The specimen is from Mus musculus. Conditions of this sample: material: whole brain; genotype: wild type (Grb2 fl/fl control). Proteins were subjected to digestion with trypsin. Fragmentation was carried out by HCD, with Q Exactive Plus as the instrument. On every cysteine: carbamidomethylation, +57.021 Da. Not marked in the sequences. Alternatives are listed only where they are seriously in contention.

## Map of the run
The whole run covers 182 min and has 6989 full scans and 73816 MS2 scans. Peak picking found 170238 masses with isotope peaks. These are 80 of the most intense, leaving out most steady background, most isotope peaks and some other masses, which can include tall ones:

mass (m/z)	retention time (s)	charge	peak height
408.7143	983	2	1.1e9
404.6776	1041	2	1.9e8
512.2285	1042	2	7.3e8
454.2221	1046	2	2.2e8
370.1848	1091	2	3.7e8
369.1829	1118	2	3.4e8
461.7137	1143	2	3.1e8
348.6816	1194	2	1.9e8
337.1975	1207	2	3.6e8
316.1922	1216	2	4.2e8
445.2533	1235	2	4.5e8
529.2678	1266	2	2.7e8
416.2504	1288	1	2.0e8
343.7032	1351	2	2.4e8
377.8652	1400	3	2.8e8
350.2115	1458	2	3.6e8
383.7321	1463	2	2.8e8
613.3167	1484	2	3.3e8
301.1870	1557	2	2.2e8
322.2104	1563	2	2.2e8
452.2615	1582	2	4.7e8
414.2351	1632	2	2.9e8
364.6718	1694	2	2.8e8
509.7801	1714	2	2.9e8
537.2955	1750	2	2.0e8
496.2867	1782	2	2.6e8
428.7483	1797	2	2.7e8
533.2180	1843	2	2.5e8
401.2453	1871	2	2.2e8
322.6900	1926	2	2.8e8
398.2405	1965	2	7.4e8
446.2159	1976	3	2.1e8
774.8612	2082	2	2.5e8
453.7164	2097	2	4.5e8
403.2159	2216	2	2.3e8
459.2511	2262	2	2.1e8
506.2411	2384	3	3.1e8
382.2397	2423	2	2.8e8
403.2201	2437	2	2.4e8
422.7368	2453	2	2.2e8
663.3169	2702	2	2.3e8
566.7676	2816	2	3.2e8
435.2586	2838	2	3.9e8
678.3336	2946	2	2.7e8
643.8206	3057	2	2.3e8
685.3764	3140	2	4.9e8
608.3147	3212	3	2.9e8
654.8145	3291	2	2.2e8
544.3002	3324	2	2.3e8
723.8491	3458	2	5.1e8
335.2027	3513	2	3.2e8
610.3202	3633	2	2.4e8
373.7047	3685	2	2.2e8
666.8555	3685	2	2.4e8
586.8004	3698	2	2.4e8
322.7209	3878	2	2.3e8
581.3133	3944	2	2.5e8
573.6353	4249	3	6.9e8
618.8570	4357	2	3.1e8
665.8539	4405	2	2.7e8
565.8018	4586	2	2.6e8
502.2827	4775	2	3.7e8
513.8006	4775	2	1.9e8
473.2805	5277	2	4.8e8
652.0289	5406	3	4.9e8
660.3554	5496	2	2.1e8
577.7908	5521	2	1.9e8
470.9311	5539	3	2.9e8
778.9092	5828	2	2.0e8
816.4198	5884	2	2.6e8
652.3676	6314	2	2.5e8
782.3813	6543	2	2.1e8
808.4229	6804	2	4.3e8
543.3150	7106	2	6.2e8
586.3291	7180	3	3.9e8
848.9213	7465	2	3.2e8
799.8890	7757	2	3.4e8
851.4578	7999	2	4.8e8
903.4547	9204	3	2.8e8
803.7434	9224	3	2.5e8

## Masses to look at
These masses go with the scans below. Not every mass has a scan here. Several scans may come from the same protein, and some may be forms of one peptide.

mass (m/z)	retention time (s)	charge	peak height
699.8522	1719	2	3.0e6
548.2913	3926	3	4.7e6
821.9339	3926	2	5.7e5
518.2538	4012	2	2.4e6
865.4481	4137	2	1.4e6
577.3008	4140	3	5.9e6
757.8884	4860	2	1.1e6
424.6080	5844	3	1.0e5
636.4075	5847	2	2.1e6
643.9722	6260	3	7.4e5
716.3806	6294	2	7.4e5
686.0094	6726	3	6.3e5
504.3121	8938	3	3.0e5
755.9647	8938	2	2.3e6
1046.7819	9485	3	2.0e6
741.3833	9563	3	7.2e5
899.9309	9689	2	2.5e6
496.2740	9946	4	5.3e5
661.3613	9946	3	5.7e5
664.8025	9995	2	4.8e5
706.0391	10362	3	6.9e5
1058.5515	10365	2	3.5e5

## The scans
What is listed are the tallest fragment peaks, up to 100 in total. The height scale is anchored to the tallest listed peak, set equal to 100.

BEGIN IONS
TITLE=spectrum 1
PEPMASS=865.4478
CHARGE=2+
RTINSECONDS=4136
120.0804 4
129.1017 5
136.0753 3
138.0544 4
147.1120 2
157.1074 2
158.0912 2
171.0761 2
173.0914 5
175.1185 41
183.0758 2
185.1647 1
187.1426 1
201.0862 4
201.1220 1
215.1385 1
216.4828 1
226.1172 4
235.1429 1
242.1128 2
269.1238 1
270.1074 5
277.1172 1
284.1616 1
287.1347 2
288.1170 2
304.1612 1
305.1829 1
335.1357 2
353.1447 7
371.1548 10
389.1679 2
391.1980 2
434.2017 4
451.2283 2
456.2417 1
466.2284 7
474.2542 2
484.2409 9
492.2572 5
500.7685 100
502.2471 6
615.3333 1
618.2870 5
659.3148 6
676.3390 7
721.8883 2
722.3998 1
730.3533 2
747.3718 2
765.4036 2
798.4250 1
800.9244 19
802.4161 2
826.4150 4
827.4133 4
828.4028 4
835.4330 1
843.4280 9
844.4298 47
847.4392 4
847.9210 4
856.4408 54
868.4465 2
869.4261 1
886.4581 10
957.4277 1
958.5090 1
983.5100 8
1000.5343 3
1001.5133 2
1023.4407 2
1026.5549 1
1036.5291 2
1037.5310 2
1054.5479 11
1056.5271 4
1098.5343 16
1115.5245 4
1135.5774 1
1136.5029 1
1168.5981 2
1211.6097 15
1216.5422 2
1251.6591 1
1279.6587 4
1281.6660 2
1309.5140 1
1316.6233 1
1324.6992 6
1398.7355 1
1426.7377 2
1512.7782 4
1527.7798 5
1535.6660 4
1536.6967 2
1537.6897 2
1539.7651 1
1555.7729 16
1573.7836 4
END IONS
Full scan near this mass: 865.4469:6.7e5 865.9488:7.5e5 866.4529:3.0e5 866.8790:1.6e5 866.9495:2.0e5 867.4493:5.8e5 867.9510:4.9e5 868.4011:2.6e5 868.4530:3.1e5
Proposed sequence: EASTLIDRPAPQFER (confidence 99%)
Fragment ions:
- 120.0804: immonium F
- 157.1074: y1-H2O
- 158.0912: y1-NH3
- 173.0914: a2
- 175.1185: y1
- 183.0758: b2-H2O
- 187.1426: int TL-CO
- 201.0862: b2
- 215.1385: int TL
- 226.1172: int PQ
- 270.1074: b3-H2O
- 277.1172: int FE
- 287.1347: y2-NH3
- 288.1170: b3
- 304.1612: y2
- 371.1548: b4-H2O
- 389.1679: b4
- 434.2017: y3-NH3
- 451.2283: y3
- 474.2542: a5
- 484.2409: b5-H2O
- 492.2572: b9^2
- 500.7685: y8^2
- 502.2471: b5
- 615.3333: b6
- 659.3148: y5-NH3
- 676.3390: y5
- 721.8883: y12^2
- 730.3533: b7
- 747.3718: y6
- 765.4036: y13^2
- 800.9244: y14^2
- 826.4150: y7-H2O
- 827.4133: y7-H2O M+1
- 844.4298: y7
- 856.4408: prec-H2O^2
- 868.4465: b8-H2O
- 869.4261: b8-NH3
- 886.4581: b8
- 983.5100: b9
- 1000.5343: y8
- 1026.5549: a10
- 1036.5291: b10-H2O
- 1037.5310: b10-NH3
- 1054.5479: b10
- 1098.5343: y9-NH3
- 1211.6097: y10-NH3
- 1251.6591: a12
- 1279.6587: b12
- 1324.6992: y11-NH3
- 1398.7355: a13
- 1426.7377: b13
- 1512.7782: y13-NH3
- 1527.7798: a14
- 1555.7729: b14

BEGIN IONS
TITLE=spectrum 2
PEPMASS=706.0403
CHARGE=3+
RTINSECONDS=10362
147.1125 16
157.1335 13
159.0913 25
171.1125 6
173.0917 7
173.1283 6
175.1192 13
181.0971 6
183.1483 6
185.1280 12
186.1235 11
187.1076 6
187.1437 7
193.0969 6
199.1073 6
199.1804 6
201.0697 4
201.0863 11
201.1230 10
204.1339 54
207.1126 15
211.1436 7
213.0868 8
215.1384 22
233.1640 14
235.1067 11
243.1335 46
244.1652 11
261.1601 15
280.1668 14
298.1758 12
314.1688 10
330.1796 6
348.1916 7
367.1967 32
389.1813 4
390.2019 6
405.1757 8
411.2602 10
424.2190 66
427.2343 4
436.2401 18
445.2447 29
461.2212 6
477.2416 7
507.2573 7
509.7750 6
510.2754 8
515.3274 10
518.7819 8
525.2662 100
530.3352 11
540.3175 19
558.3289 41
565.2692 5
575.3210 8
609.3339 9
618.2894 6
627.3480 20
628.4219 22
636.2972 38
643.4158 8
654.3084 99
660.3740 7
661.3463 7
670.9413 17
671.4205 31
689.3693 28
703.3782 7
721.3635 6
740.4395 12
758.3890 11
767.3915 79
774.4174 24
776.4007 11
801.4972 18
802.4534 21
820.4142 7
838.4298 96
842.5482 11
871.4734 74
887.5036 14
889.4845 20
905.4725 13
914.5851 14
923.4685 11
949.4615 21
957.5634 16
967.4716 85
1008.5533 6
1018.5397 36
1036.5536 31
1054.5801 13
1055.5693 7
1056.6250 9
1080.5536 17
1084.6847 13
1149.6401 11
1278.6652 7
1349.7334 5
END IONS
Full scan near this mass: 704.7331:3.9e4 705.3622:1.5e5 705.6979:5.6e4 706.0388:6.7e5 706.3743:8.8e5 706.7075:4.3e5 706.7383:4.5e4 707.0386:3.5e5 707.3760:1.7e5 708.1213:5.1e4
Proposed sequence: IPTVFLMSFLEALETGYGK (confidence 98%)
Fragment ions:
- 147.1125: y1
- 157.1335: int AL-CO
- 171.1125: int PT-CO
- 173.0917: int EA-CO
- 173.1283: int TV-CO
- 181.0971: int PT-H2O
- 183.1483: a2
- 185.1280: int AL
- 186.1235: y2-H2O
- 187.1076: y2-NH3
- 199.1073: int PT
- 201.0863: int EA
- 201.1230: int TV
- 204.1339: y2
- 207.1126: int SF-CO
- 211.1436: b2
- 215.1384: int LE-CO
- 233.1640: int FL-CO
- 235.1067: int SF
- 243.1335: int LE
- 261.1601: int FL
- 280.1668: int PTV-H2O
- 298.1758: int PTV
- 314.1688: int LEA
- 330.1796: int TVF-H2O
- 348.1916: int TVF
- 367.1967: y3
- 390.2019: int FLE
- 411.2602: b4
- 424.2190: y4
- 445.2447: int PTVF
- 507.2573: y5-H2O
- 525.2662: y5
- 530.3352: a5
- 540.3175: b5-H2O
- 558.3289: b5
- 636.2972: y6-H2O
- 654.3084: y6
- 689.3693: int PTVFLM
- 767.3915: y7
- 802.4534: b7
- 820.4142: y8-H2O
- 838.4298: y8
- 871.4734: b8-H2O
- 889.4845: b8
- 949.4615: y9-H2O
- 967.4716: y9
- 1008.5533: a9
- 1018.5397: b9-H2O
- 1036.5536: b9
- 1080.5536: y10
- 1149.6401: b10

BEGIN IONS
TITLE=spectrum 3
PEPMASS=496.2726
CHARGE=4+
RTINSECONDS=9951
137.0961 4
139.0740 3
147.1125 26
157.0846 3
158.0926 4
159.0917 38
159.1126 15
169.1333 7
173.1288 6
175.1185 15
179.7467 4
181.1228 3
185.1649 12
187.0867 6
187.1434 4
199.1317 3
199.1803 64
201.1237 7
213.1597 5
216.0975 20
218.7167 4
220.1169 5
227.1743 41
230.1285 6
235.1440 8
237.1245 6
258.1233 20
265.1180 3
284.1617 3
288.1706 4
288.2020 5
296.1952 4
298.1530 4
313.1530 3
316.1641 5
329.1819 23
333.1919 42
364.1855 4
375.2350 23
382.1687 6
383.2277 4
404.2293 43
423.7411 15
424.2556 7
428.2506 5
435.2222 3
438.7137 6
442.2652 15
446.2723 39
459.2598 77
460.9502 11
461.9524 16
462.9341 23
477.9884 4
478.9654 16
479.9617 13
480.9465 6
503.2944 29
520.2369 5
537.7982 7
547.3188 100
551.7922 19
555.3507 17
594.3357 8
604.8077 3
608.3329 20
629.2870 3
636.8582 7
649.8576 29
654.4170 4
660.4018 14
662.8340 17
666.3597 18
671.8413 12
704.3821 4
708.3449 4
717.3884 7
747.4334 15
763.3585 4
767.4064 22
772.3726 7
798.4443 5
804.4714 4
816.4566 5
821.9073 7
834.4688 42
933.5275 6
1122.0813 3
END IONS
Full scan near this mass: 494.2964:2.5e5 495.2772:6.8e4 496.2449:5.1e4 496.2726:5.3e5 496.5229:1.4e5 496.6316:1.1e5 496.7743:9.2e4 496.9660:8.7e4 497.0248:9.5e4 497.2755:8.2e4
Proposed sequence: LLIVSNPVDILTYVAWK + a calcium ion in place of two protons (+37.947 Da) (site open) (confidence 90%)
Fragment ions:
- 147.1125: y1
- 159.0917: immonium W
- 199.1803: a2
- 227.1743: b2
- 316.1641: y2-NH3
- 333.1919: y2
- 364.1855: int TYV
- 404.2293: y3
- 435.2222: int TYVA
- 503.2944: y4
- 662.8340: y11-H2O^2
- 666.3597: y5
- 671.8413: y11^2
- 763.3585: y13-H2O^2
- 767.4064: y6
- 772.3726: y13^2
- 821.9073: y14^2

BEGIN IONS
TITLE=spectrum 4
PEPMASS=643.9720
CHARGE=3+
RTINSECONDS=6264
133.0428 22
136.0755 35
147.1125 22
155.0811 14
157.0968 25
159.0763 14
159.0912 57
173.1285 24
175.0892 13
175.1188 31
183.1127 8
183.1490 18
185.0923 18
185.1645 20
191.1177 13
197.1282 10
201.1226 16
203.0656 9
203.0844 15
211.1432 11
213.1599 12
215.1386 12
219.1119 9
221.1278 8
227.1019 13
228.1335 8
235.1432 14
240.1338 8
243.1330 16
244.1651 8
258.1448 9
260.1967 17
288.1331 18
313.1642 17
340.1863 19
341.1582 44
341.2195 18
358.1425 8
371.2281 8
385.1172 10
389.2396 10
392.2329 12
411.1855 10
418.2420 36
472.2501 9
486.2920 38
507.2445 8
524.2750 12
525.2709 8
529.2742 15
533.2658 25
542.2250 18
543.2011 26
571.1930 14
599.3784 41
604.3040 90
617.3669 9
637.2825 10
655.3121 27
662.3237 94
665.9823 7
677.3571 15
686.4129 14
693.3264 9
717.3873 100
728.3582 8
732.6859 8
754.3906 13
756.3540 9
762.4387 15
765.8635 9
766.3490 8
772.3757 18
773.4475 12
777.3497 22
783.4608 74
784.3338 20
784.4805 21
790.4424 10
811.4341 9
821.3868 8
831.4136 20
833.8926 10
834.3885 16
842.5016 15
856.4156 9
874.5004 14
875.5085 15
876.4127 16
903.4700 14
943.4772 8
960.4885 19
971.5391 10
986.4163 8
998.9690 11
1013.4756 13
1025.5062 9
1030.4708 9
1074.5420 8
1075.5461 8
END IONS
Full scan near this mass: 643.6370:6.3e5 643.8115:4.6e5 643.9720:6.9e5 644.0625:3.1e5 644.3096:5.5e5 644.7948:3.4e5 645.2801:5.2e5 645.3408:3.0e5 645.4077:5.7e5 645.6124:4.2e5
Proposed sequence: SPPEMLESDCPSPLELK at M+1 (confidence 99%)
Fragment ions:
- 133.0428: immonium C(cam)
- 147.1125: y1
- 157.0968: a2
- 185.0923: b2
- 260.1967: y2
- 371.2281: y3-H2O
- 389.2396: y3
- 392.2329: y7^2
- 411.1855: b4
- 472.2501: y8^2
- 542.2250: b5
- 599.3784: y5
- 655.3121: b6
- 686.4129: y6
- 766.3490: b7-H2O
- 783.4608: y7
- 943.4772: y8
- 986.4163: b9

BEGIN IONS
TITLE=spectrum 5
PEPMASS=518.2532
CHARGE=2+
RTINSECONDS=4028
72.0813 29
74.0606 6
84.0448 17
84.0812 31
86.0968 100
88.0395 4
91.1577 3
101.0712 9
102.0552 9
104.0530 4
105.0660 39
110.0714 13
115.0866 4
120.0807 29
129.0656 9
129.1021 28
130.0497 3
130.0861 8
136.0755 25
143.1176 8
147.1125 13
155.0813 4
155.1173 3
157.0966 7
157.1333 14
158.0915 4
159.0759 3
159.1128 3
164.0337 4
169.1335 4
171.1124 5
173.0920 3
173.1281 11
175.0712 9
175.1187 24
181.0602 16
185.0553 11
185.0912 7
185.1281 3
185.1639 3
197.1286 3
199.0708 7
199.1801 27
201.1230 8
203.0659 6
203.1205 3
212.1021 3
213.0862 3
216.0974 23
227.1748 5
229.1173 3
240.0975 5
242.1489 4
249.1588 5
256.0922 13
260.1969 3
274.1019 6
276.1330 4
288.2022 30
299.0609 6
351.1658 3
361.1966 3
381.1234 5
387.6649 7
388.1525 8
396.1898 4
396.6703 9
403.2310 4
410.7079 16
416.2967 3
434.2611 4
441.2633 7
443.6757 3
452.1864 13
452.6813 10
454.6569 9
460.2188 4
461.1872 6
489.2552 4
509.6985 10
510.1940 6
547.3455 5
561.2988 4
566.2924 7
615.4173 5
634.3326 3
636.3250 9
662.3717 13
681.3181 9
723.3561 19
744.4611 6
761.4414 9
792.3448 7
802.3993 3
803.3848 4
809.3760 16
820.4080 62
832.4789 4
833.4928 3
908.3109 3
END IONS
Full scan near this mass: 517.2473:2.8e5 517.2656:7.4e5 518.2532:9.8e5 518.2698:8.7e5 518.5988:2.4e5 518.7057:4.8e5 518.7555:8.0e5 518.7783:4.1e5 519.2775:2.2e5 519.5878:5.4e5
Proposed sequence: SQPSFQWR (confidence 99%)
Fragment ions:
- 84.0448: immonium Q-NH3
- 101.0712: immonium Q
- 120.0807: immonium F
- 158.0915: y1-NH3
- 175.1187: y1
- 199.0708: b2-NH3
- 216.0974: b2
- 361.1966: y2
- 410.7079: y6^2
- 460.2188: int QPSF
- 489.2552: y3
- 636.3250: y4
- 723.3561: y5
- 802.3993: y6-H2O
- 803.3848: y6-NH3
- 820.4080: y6

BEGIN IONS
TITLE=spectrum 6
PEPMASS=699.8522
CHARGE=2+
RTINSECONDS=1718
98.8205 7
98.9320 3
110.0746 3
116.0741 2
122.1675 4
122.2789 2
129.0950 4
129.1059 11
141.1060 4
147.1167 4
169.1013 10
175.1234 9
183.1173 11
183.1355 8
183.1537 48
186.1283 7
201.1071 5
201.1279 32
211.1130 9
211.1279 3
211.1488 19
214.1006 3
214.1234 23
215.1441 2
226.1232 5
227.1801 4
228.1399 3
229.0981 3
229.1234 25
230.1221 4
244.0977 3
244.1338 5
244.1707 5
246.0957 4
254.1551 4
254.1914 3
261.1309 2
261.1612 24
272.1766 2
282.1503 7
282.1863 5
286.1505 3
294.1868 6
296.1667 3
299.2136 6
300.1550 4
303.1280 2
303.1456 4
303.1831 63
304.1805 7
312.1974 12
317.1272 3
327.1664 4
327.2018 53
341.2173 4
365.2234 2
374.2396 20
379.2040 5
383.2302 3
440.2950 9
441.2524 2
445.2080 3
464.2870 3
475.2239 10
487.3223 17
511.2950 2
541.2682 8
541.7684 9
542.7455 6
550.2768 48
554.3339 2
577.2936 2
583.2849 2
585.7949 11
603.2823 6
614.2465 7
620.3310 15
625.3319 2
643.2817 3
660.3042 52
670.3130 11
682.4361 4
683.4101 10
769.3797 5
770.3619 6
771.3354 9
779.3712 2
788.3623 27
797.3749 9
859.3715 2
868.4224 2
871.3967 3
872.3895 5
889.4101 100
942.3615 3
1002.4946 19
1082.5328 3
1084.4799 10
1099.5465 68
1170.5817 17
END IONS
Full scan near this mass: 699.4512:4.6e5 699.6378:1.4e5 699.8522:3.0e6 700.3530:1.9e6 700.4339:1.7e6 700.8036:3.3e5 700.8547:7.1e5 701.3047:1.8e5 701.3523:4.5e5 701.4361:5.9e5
Proposed sequence: EVAPITQGQGDQR (confidence 99%)
Fragment ions:
- 286.1505: y2-NH3
- 300.1550: b3
- 383.2302: int APIT
- 445.2080: y8^2
- 475.2239: y4
- 541.2682: y10-H2O^2
- 541.7684: y10-NH3^2
- 550.2768: y10^2
- 585.7949: y11^2
- 603.2823: y5
- 625.3319: int PITQGQ
- 643.2817: y6-NH3
- 660.3042: y6
- 771.3354: y7-NH3
- 788.3623: y7
- 871.3967: y8-H2O
- 872.3895: y8-NH3
- 889.4101: y8
- 1002.4946: y9
- 1099.5465: y10
- 1170.5817: y11

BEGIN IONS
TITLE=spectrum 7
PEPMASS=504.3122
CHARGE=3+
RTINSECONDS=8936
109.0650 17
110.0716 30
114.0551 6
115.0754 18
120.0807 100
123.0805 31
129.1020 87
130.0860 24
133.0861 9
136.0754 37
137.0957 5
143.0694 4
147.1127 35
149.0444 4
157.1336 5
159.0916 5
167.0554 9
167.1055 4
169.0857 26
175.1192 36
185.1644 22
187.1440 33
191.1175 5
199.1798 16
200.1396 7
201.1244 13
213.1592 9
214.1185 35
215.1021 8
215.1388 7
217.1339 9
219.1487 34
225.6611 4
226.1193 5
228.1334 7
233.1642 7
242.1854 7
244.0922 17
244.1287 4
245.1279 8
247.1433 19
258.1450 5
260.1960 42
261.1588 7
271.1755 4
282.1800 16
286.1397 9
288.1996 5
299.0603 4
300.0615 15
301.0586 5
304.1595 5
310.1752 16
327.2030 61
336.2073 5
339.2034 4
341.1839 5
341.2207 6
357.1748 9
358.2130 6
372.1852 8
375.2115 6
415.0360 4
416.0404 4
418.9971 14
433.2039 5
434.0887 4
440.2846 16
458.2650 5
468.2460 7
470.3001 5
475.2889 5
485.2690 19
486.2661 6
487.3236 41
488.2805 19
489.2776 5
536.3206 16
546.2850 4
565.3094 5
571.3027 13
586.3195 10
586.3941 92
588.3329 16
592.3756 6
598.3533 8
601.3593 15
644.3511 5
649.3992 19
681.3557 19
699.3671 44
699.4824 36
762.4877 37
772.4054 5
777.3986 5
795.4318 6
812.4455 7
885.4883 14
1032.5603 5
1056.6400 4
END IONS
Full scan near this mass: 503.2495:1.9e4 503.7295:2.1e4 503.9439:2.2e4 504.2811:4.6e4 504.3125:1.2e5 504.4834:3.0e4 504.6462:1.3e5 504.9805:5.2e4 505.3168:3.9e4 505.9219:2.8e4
Proposed sequence: [Acetyl]-ATLKDQLIVNLLK (confidence 99%)
Fragment ions:
- 114.0551: b1
- 129.1020: y1-H2O
- 130.0860: y1-NH3
- 147.1127: y1
- 187.1440: y3^2
- 215.1021: b2
- 242.1854: y2-H2O
- 260.1960: y2
- 310.1752: b3-H2O
- 327.2030: int IVN
- 341.1839: b6-H2O^2
- 341.2207: int NLL
- 357.1748: int DQL
- 372.1852: int KDQ
- 440.2846: int LIVN
- 470.3001: y4-NH3
- 485.2690: int LKDQ
- 487.3236: y4
- 571.3027: b5
- 586.3941: y5
- 592.3756: y10^2
- 681.3557: b6-H2O
- 699.3671: b6
- 699.4824: y6
- 795.4318: b7-NH3
- 812.4455: b7

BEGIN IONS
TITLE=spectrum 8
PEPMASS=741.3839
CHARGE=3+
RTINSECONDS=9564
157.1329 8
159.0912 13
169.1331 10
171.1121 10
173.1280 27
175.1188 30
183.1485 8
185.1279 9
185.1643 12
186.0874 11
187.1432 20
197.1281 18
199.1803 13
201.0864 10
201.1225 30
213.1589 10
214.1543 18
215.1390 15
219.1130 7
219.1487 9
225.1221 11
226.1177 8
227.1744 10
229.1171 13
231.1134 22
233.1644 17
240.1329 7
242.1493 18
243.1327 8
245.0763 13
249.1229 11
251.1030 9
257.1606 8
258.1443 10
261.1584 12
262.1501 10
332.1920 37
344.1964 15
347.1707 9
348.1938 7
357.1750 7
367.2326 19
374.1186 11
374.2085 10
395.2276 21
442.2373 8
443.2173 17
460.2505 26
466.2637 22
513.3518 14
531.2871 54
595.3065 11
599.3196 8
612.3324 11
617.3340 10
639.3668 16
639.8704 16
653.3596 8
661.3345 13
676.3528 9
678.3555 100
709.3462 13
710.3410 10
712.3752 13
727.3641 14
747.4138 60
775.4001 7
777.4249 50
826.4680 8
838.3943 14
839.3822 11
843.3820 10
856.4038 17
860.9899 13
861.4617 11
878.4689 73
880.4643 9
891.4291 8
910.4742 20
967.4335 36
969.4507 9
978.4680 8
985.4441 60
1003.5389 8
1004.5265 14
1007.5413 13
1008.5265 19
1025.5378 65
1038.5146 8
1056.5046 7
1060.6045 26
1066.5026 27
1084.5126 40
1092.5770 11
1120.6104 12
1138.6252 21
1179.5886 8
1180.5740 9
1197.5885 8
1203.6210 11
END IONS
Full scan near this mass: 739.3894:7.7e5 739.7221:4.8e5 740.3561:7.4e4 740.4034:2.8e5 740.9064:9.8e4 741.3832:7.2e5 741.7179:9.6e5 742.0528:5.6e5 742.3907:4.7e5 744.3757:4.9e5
Proposed sequence: QLGLAEDEEVLFTVFAQGQK (confidence 99%)
Fragment ions:
- 157.1329: int LA-CO
- 171.1121: int LG
- 173.1280: int TV-CO
- 185.1279: int LA
- 185.1643: int VL-CO
- 186.0874: int QG
- 201.0864: int AE
- 201.1225: int TV
- 213.1589: int VL
- 214.1543: a2
- 219.1130: int FA
- 225.1221: b2-NH3
- 229.1171: int EV
- 231.1134: int FT-H2O
- 233.1644: int LF-CO
- 242.1493: b2
- 245.0763: int ED
- 249.1229: int FT
- 257.1606: y2-H2O
- 258.1443: y2-NH3
- 261.1584: int LF
- 332.1920: y3
- 347.1707: int FAQ
- 348.1938: int FTV
- 374.1186: int EDE
- 395.2276: b4-NH3
- 442.2373: y4-H2O
- 460.2505: y4
- 466.2637: b5-NH3
- 531.2871: y5
- 595.3065: b6-NH3
- 612.3324: b6
- 661.3345: y6-NH3
- 678.3555: y6
- 709.3462: b7-H2O
- 727.3641: b7
- 777.4249: y7
- 838.3943: b8-H2O
- 839.3822: b8-NH3
- 856.4038: b8
- 878.4689: y8
- 967.4335: b9-H2O
- 985.4441: b9
- 1025.5378: y9
- 1066.5026: b10-H2O
- 1084.5126: b10
- 1120.6104: y10-H2O
- 1138.6252: y10
- 1179.5886: b11-H2O
- 1180.5740: b11-NH3
- 1197.5885: b11

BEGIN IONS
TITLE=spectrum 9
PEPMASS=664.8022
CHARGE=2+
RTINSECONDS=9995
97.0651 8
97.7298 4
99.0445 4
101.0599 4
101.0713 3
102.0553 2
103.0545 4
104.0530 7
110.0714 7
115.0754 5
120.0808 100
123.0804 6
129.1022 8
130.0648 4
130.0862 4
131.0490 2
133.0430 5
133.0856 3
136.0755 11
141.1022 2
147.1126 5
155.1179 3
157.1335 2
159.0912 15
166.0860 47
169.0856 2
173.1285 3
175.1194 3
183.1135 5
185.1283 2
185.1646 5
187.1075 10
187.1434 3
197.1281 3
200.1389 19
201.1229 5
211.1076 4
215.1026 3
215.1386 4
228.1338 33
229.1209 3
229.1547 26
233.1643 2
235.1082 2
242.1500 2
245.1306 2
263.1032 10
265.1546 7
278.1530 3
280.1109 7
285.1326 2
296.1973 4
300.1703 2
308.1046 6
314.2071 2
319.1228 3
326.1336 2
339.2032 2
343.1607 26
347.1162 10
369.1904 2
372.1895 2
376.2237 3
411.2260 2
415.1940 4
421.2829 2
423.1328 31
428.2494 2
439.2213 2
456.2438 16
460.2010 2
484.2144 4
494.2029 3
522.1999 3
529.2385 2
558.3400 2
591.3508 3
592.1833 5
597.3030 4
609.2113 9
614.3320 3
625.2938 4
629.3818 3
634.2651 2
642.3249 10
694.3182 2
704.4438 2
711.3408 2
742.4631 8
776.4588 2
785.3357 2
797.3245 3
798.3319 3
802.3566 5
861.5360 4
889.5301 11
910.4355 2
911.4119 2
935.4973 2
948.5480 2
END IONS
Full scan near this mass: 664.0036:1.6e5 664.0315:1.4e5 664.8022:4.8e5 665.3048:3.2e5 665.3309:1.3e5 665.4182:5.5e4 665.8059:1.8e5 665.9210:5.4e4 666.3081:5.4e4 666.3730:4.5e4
Proposed sequence: NLDLWCFDVF (confidence 99%)
Fragment ions:
- 120.0808: immonium F
- 133.0430: immonium C(cam)
- 159.0912: immonium W
- 166.0860: y1
- 187.1075: int DV-CO
- 200.1389: a2
- 211.1076: b2-NH3
- 215.1026: int DV
- 228.1338: b2
- 235.1082: int FD-CO
- 263.1032: int FD
- 265.1546: y2
- 280.1109: int CF-CO
- 300.1703: int LW
- 308.1046: int CF
- 319.1228: int WC-CO
- 326.1336: b3-NH3
- 343.1607: b3
- 347.1162: int WC
- 415.1940: int DLW
- 423.1328: int CFD
- 428.2494: a4
- 439.2213: b4-NH3
- 456.2438: b4
- 460.2010: int LWC
- 522.1999: int CFDV
- 609.2113: int WCFD
- 614.3320: a5
- 625.2938: b5-NH3
- 642.3249: b5
- 802.3566: b6

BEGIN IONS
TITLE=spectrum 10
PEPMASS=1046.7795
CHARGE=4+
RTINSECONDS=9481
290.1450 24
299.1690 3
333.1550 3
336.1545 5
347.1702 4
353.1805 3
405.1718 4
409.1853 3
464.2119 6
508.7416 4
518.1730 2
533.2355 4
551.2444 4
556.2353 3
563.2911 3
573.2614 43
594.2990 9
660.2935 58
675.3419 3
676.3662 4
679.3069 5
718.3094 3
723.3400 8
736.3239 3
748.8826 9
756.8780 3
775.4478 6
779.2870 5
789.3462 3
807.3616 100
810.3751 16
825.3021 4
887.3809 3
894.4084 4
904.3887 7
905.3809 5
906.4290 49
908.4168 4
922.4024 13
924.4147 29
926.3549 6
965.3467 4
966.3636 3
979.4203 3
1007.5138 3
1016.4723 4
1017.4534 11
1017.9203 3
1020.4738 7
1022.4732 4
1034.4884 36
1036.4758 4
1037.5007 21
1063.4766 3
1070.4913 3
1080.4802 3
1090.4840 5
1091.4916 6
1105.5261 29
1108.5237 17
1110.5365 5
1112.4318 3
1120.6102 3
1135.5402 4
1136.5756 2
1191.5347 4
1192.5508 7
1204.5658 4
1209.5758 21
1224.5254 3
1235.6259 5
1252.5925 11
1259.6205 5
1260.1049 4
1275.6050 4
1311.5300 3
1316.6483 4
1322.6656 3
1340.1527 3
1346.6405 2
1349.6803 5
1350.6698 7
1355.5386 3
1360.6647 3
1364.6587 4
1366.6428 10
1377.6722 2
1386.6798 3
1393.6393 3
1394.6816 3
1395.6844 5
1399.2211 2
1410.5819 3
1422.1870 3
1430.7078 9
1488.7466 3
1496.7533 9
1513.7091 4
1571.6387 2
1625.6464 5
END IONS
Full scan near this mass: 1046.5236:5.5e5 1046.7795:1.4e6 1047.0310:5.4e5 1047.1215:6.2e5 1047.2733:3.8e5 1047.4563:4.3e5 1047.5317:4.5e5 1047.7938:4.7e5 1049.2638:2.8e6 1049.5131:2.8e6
Proposed sequence: no confident match

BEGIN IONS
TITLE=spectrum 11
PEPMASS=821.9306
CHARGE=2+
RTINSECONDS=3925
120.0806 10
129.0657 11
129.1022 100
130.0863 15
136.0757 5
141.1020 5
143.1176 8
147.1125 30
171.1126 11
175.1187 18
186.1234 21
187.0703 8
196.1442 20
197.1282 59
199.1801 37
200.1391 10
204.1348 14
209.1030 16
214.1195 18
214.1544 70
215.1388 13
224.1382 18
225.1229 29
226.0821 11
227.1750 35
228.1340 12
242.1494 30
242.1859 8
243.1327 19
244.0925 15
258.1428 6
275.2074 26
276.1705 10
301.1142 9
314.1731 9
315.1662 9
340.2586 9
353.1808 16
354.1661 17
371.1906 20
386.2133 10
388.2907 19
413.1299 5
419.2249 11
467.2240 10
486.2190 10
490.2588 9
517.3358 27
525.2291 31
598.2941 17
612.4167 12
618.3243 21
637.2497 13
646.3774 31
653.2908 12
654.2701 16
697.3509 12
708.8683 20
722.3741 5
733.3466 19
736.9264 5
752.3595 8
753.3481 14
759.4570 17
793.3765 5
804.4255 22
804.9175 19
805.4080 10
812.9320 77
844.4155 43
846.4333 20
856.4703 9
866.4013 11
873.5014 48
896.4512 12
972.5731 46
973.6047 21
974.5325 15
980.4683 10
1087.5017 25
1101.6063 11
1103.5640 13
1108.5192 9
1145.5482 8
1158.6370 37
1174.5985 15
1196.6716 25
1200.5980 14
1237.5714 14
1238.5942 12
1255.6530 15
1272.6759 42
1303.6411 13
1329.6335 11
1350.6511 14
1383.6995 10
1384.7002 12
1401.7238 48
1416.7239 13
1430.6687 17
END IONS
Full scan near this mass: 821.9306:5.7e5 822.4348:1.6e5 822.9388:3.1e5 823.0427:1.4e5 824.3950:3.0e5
Proposed sequence: QLENGEVNIEELKK (confidence 90%)
Fragment ions:
- 129.1022: y1-H2O
- 130.0863: y1-NH3
- 147.1125: y1
- 186.1234: int VN-CO
- 187.0703: int GE
- 200.1391: int NI-CO
- 214.1195: int VN
- 214.1544: a2
- 215.1388: int LE-CO
- 224.1382: b2-H2O
- 225.1229: b2-NH3
- 226.0821: int EN-H2O
- 228.1340: int NI
- 242.1494: b2
- 242.1859: int LK
- 243.1327: int LE
- 244.0925: int EN
- 275.2074: y2
- 301.1142: int ENG
- 353.1808: b3-H2O
- 354.1661: b3-NH3
- 371.1906: b3
- 388.2907: y3
- 467.2240: b4-H2O
- 486.2190: int NIEE
- 517.3358: y4
- 525.2291: b5-NH3
- 646.3774: y5
- 653.2908: b6-H2O
- 654.2701: b6-NH3
- 752.3595: b7-H2O
- 753.3481: b7-NH3
- 759.4570: y6
- 812.9320: prec-H2O^2
- 856.4703: y7-NH3
- 866.4013: b8-H2O
- 873.5014: y7
- 972.5731: y8
- 980.4683: b9-NH3
- 1101.6063: y9
- 1108.5192: b10-H2O
- 1158.6370: y10
- 1237.5714: b11-H2O
- 1255.6530: y11-NH3
- 1272.6759: y11
- 1350.6511: b12-H2O
- 1383.6995: y12-H2O
- 1384.7002: y12-NH3
- 1401.7238: y12

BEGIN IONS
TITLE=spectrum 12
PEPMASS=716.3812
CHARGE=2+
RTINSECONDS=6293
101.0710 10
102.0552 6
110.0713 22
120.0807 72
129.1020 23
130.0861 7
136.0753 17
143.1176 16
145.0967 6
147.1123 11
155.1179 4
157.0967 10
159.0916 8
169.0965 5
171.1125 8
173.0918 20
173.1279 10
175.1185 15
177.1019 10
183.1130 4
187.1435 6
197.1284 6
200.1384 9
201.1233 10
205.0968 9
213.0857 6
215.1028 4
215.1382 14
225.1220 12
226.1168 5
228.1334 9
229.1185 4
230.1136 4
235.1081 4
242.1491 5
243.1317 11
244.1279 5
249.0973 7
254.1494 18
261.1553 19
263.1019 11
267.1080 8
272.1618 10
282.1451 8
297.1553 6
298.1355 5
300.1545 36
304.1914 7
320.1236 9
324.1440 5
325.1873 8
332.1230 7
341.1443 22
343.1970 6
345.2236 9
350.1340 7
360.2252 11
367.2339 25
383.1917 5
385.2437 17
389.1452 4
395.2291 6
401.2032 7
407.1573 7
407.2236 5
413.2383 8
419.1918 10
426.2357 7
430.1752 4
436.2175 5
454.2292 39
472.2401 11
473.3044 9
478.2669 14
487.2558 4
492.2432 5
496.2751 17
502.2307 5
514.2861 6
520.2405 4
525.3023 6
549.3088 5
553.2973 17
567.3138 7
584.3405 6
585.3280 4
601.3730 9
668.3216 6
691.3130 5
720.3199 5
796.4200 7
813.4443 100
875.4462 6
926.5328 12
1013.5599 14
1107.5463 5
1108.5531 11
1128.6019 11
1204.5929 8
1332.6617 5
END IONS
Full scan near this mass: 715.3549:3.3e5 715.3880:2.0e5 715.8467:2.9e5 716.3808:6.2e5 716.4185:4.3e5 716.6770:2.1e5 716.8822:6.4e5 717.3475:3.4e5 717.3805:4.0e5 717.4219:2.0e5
Proposed sequence: VGFDSLPDQLVNK (confidence 99%)
Fragment ions:
- 101.0710: immonium Q
- 120.0807: immonium F
- 129.1020: a2
- 130.0861: y1-NH3
- 147.1123: y1
- 157.0967: b2
- 244.1279: y2-NH3
- 261.1553: y2
- 320.1236: int GFD
- 332.1230: int FDS-H2O
- 341.1443: int PDQ
- 343.1970: y3-NH3
- 350.1340: int FDS
- 360.2252: y3
- 407.1573: int GFDS
- 407.2236: y7^2
- 419.1918: b4
- 454.2292: int LPDQ
- 473.3044: y4
- 553.2973: int PDQLV
- 584.3405: y5-NH3
- 601.3730: y5
- 796.4200: y7-NH3
- 813.4443: y7
- 926.5328: y8
- 1013.5599: y9
- 1128.6019: y10
- 1332.6617: y12

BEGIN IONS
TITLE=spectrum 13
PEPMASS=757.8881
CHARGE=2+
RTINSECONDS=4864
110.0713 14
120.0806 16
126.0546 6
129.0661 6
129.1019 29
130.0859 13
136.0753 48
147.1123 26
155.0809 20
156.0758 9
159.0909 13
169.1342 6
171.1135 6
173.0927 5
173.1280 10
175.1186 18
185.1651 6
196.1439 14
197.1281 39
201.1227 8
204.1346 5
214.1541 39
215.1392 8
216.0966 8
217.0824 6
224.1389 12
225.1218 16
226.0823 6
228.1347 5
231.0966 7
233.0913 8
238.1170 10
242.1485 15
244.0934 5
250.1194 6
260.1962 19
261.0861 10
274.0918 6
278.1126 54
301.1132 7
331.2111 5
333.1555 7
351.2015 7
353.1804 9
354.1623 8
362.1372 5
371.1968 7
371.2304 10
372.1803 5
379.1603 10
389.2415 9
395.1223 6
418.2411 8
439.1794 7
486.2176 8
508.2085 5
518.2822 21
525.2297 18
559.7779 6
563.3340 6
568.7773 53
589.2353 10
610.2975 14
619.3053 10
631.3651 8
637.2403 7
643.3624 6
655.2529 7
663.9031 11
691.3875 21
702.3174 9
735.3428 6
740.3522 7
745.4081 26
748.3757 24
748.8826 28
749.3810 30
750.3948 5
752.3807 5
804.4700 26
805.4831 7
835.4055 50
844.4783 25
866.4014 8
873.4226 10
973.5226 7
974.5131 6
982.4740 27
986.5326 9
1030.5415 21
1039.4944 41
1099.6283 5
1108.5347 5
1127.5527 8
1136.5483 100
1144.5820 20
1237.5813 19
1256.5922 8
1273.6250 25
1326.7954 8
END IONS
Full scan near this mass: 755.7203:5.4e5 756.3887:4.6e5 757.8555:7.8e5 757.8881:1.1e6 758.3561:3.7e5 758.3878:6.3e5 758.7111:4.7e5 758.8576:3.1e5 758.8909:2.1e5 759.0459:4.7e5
Compared with scan 11, this peptide measures about 128.09 Da lighter. Shared peaks include scan 11's b2, b3 and y1. Moved by the same mass: scan 11's y4 to 389.2415 (y3 here), y5 to 518.2822 (y4 here), y6 to 631.3651 (y5 here), y7 to 745.4081 (y6 here), y8 to 844.4783 (y7 here).
Proposed sequence: QLENGEVNIEELK (confidence 99%)
Fragment ions:
- 129.1019: y1-H2O
- 130.0859: y1-NH3
- 147.1123: y1
- 214.1541: a2
- 224.1389: b2-H2O
- 225.1218: b2-NH3
- 242.1485: b2
- 260.1962: y2
- 301.1132: int ENG
- 353.1804: b3-H2O
- 354.1623: b3-NH3
- 371.1968: b3
- 371.2304: y3-H2O
- 389.2415: y3
- 486.2176: int NIEE
- 518.2822: y4
- 525.2297: b5-NH3
- 631.3651: y5
- 745.4081: y6
- 748.8826: prec-H2O^2
- 749.3810: prec-NH3^2
- 844.4783: y7
- 866.4014: b8-H2O
- 973.5226: y8
- 1030.5415: y9
- 1108.5347: b10-H2O
- 1127.5527: y10-NH3
- 1144.5820: y10
- 1256.5922: y11-NH3
- 1273.6250: y11

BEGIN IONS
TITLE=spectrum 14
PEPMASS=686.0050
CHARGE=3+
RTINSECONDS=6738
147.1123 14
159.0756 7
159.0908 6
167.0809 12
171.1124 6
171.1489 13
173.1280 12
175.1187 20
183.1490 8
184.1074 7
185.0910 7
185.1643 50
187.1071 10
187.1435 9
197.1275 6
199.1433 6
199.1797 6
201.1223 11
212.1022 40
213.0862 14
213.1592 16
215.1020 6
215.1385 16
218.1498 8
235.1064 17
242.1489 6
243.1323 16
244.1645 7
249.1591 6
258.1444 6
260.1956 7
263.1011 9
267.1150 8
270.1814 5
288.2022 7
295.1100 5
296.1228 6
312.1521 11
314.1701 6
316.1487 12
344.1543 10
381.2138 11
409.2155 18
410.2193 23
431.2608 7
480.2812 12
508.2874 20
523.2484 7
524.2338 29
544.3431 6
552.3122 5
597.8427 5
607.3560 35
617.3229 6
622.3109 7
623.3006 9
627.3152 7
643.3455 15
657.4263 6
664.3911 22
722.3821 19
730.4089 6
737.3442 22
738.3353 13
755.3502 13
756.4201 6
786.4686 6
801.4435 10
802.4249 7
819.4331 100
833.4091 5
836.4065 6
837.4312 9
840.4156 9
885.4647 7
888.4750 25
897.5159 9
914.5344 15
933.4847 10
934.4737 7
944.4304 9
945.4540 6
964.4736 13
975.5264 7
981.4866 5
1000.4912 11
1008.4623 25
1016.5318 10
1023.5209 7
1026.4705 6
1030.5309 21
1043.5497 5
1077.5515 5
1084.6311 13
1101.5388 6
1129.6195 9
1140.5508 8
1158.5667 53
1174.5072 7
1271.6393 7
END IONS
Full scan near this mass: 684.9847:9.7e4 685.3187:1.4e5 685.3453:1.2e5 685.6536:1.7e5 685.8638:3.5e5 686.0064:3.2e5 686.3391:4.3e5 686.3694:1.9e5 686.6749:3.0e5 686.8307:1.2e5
Proposed sequence: QPSLDVDVGDPNPDVVSFR (confidence 99%)
Fragment ions:
- 175.1187: y1
- 296.1228: b3-NH3
- 312.1521: int PDV
- 314.1701: int VDV
- 316.1487: int SLD
- 409.2155: y3
- 410.2193: y7^2
- 508.2874: y4
- 523.2484: b5-H2O
- 524.2338: b5-NH3
- 607.3560: y5
- 622.3109: b6-H2O
- 623.3006: b6-NH3
- 722.3821: y6
- 737.3442: b7-H2O
- 738.3353: b7-NH3
- 755.3502: b7
- 819.4331: y7
- 836.4065: b8-H2O
- 933.4847: y8
- 964.4736: y18^2
- 1008.4623: b10-H2O
- 1026.4705: b10
- 1030.5309: y9
Likely interfering peptide: VLGTDELYGYLK, charge 2, m/z 685.86; its peaks: y1 147.1123, b2 213.1592, y2 260.1956, b3 270.1814, y4 480.2812, y5 643.3455, y7 885.4647, y8 1000.4912, y9 1101.5388, y10 1158.5667

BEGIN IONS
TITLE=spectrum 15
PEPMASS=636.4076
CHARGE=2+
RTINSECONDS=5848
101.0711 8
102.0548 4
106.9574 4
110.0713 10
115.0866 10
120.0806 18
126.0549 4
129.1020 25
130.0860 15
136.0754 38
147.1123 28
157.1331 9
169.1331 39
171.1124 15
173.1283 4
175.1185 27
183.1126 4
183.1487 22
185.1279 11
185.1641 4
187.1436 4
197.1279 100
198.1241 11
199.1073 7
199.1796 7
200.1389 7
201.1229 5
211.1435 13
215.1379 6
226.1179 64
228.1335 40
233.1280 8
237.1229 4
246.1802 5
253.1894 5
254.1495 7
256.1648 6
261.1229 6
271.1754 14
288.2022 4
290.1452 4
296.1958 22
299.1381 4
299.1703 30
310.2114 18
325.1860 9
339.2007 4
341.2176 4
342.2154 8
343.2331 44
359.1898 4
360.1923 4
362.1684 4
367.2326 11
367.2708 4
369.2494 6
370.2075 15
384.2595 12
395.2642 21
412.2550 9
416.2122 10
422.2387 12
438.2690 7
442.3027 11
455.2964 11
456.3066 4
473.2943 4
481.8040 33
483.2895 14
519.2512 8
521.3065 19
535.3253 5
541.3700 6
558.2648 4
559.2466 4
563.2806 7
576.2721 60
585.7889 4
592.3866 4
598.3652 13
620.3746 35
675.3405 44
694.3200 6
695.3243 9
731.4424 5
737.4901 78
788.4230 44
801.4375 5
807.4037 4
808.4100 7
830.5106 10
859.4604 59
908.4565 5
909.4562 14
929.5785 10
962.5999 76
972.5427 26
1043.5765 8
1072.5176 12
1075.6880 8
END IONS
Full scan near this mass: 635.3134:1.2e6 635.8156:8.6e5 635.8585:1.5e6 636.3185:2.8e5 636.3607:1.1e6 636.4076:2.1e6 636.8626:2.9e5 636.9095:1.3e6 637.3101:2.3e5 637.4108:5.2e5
Proposed sequence: VPIPQPVVVPVK (confidence 99%)
Fragment ions:
- 101.0711: immonium Q
- 129.1020: y1-H2O
- 130.0860: y1-NH3
- 147.1123: y1
- 169.1331: a2
- 197.1279: b2
- 246.1802: y2
- 296.1958: int PVV
- 310.2114: b3
- 325.1860: int QPV
- 339.2007: int IPQ
- 343.2331: y3
- 369.2494: y7^2
- 395.2642: int PVVV
- 422.2387: int PQPV
- 442.3027: y4
- 473.2943: y9-NH3^2
- 481.8040: y9^2
- 521.3065: int PQPVV
- 535.3253: b5
- 541.3700: y5
- 620.3746: int PQPVVV
- 731.4424: b7
- 737.4901: y7
- 830.5106: b8
- 929.5785: b9
- 962.5999: y9
- 1075.6880: y10
Likely interfering peptide: GGLALALVGTQDR, charge 2, m/z 635.86; its peaks: y1 175.1185, b3 228.1335, y2 290.1452, b4 299.1703, b5 412.2550, b6 483.2895, y4 519.2512, y5 576.2721, y6 675.3405, y7 788.4230, y8 859.4604, y9 972.5427, y10 1043.5765

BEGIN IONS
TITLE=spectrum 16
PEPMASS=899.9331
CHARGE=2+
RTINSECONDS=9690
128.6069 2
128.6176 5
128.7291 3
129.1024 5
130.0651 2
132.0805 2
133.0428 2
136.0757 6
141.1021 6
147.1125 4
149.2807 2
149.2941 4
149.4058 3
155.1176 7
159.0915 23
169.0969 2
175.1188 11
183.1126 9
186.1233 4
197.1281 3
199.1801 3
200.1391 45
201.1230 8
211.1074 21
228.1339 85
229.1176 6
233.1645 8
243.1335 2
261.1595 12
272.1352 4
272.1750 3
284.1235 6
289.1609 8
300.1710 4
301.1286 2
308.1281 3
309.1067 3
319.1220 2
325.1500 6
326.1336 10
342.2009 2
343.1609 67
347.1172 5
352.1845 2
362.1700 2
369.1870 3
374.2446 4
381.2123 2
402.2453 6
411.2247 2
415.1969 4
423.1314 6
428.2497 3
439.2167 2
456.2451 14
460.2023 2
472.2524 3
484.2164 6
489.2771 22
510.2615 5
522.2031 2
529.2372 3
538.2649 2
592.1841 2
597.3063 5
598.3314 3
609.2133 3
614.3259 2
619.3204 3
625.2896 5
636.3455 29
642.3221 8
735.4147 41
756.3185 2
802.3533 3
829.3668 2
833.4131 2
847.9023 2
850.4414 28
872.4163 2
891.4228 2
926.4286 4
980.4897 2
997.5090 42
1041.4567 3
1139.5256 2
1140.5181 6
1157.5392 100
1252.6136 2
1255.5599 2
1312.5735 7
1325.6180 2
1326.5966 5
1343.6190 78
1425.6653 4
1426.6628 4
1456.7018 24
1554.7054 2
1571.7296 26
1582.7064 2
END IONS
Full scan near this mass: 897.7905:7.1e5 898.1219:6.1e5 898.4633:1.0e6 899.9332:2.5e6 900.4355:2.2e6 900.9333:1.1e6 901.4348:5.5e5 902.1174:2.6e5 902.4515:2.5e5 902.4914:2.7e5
Relative to scan 9, the neutral mass is about 470.26 Da heavier. The peaks in common include that scan's b2, b3, b4, b5 and b6. Moved by the same mass: that scan's y1 to 636.3455 (y5 here), y2 to 735.4147 (y6 here).
Proposed sequence: NLDLWCFDVFSLNR (confidence 99%)
Fragment ions:
- 133.0428: immonium C(cam)
- 159.0915: immonium W
- 175.1188: y1
- 183.1126: int SL-H2O
- 200.1391: a2
- 201.1230: int SL
- 211.1074: b2-NH3
- 228.1339: b2
- 229.1176: int LD
- 272.1352: y2-NH3
- 272.1750: int LW-CO
- 289.1609: y2
- 300.1710: int LW
- 319.1220: int WC-CO
- 325.1500: b3-H2O
- 326.1336: b3-NH3
- 342.2009: int LDL
- 343.1609: b3
- 347.1172: int WC
- 362.1700: int FDV
- 402.2453: y3
- 415.1969: int DLW
- 423.1314: int CFD
- 428.2497: a4
- 439.2167: b4-NH3
- 456.2451: b4
- 460.2023: int LWC
- 472.2524: y4-NH3
- 489.2771: y4
- 522.2031: int CFDV
- 609.2133: int WCFD
- 614.3259: a5
- 619.3204: y5-NH3
- 636.3455: y5
- 642.3221: b5
- 735.4147: y6
- 802.3533: b6
- 833.4131: y7-NH3
- 850.4414: y7
- 891.4228: prec-NH3^2
- 980.4897: y8-NH3
- 997.5090: y8
- 1139.5256: y9-H2O
- 1140.5181: y9-NH3
- 1157.5392: y9
- 1325.6180: y10-H2O
- 1326.5966: y10-NH3
- 1343.6190: y10
- 1456.7018: y11
- 1554.7054: y12-NH3
- 1571.7296: y12

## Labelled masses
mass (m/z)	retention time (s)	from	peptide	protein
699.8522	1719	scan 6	EVAPITQGQGDQR	Plxna1
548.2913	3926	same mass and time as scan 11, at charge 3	QLENGEVNIEELKK	Pde1b
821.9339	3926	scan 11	QLENGEVNIEELKK	Pde1b
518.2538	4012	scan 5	SQPSFQWR	Pde1b
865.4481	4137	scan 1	EASTLIDRPAPQFER	Epb41l2
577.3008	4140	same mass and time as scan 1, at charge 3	EASTLIDRPAPQFER	Epb41l2
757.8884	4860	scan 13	QLENGEVNIEELK	Pde1b
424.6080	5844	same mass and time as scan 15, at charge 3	VPIPQPVVVPVK	Ppp2r5c
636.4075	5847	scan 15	VPIPQPVVVPVK	Ppp2r5c
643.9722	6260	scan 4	SPPEMLESDCPSPLELK at M+1	Pde1b
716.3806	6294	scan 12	VGFDSLPDQLVNK	Septin11 (or a close relative)
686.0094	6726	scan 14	QPSLDVDVGDPNPDVVSFR	Pde1b
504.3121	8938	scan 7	[Acetyl]-ATLKDQLIVNLLK	Ldha
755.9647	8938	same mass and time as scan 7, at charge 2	[Acetyl]-ATLKDQLIVNLLK	Ldha
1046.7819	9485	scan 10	unknown	-
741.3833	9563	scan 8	QLGLAEDEEVLFTVFAQGQK	Plxna1
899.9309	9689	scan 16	NLDLWCFDVFSLNR	Pde1b
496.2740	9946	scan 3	LLIVSNPVDILTYVAWK, carrying a calcium ion in place of two protons (+37.947 Da) at an undetermined site	Ldha
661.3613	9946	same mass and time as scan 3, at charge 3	LLIVSNPVDILTYVAWK and a calcium ion in place of two protons (+37.947 Da), position not fixed by the fragments	Ldha
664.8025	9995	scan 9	NLDLWCFDVF	Pde1b
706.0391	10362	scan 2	IPTVFLMSFLEALETGYGK	Pde1b
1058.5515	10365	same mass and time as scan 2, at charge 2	IPTVFLMSFLEALETGYGK	Pde1b

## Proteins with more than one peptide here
- Scans 2, 4, 5, 9, 11, 13, 14 and 16: 8 peptides of Dual specificity calcium/calmodulin-dependent 3',5'-cyclic nucleotide phosphodiesterase 1B (Pde1b, Q01065). These scans cover residues 7-23, 44-57, 159-172, 198-216 and 455-481 of its 535 residues.
- Scans 3 and 7: 2 peptides of L-lactate dehydrogenase A chain (Ldha, P06151). These scans cover residues 2-14 and 133-149 of its 332 residues.
- Scans 6 and 8: 2 peptides of Plexin-A1 (Plxna1, P70206). These scans cover residues 325-344 and 622-634 of its 1894 residues.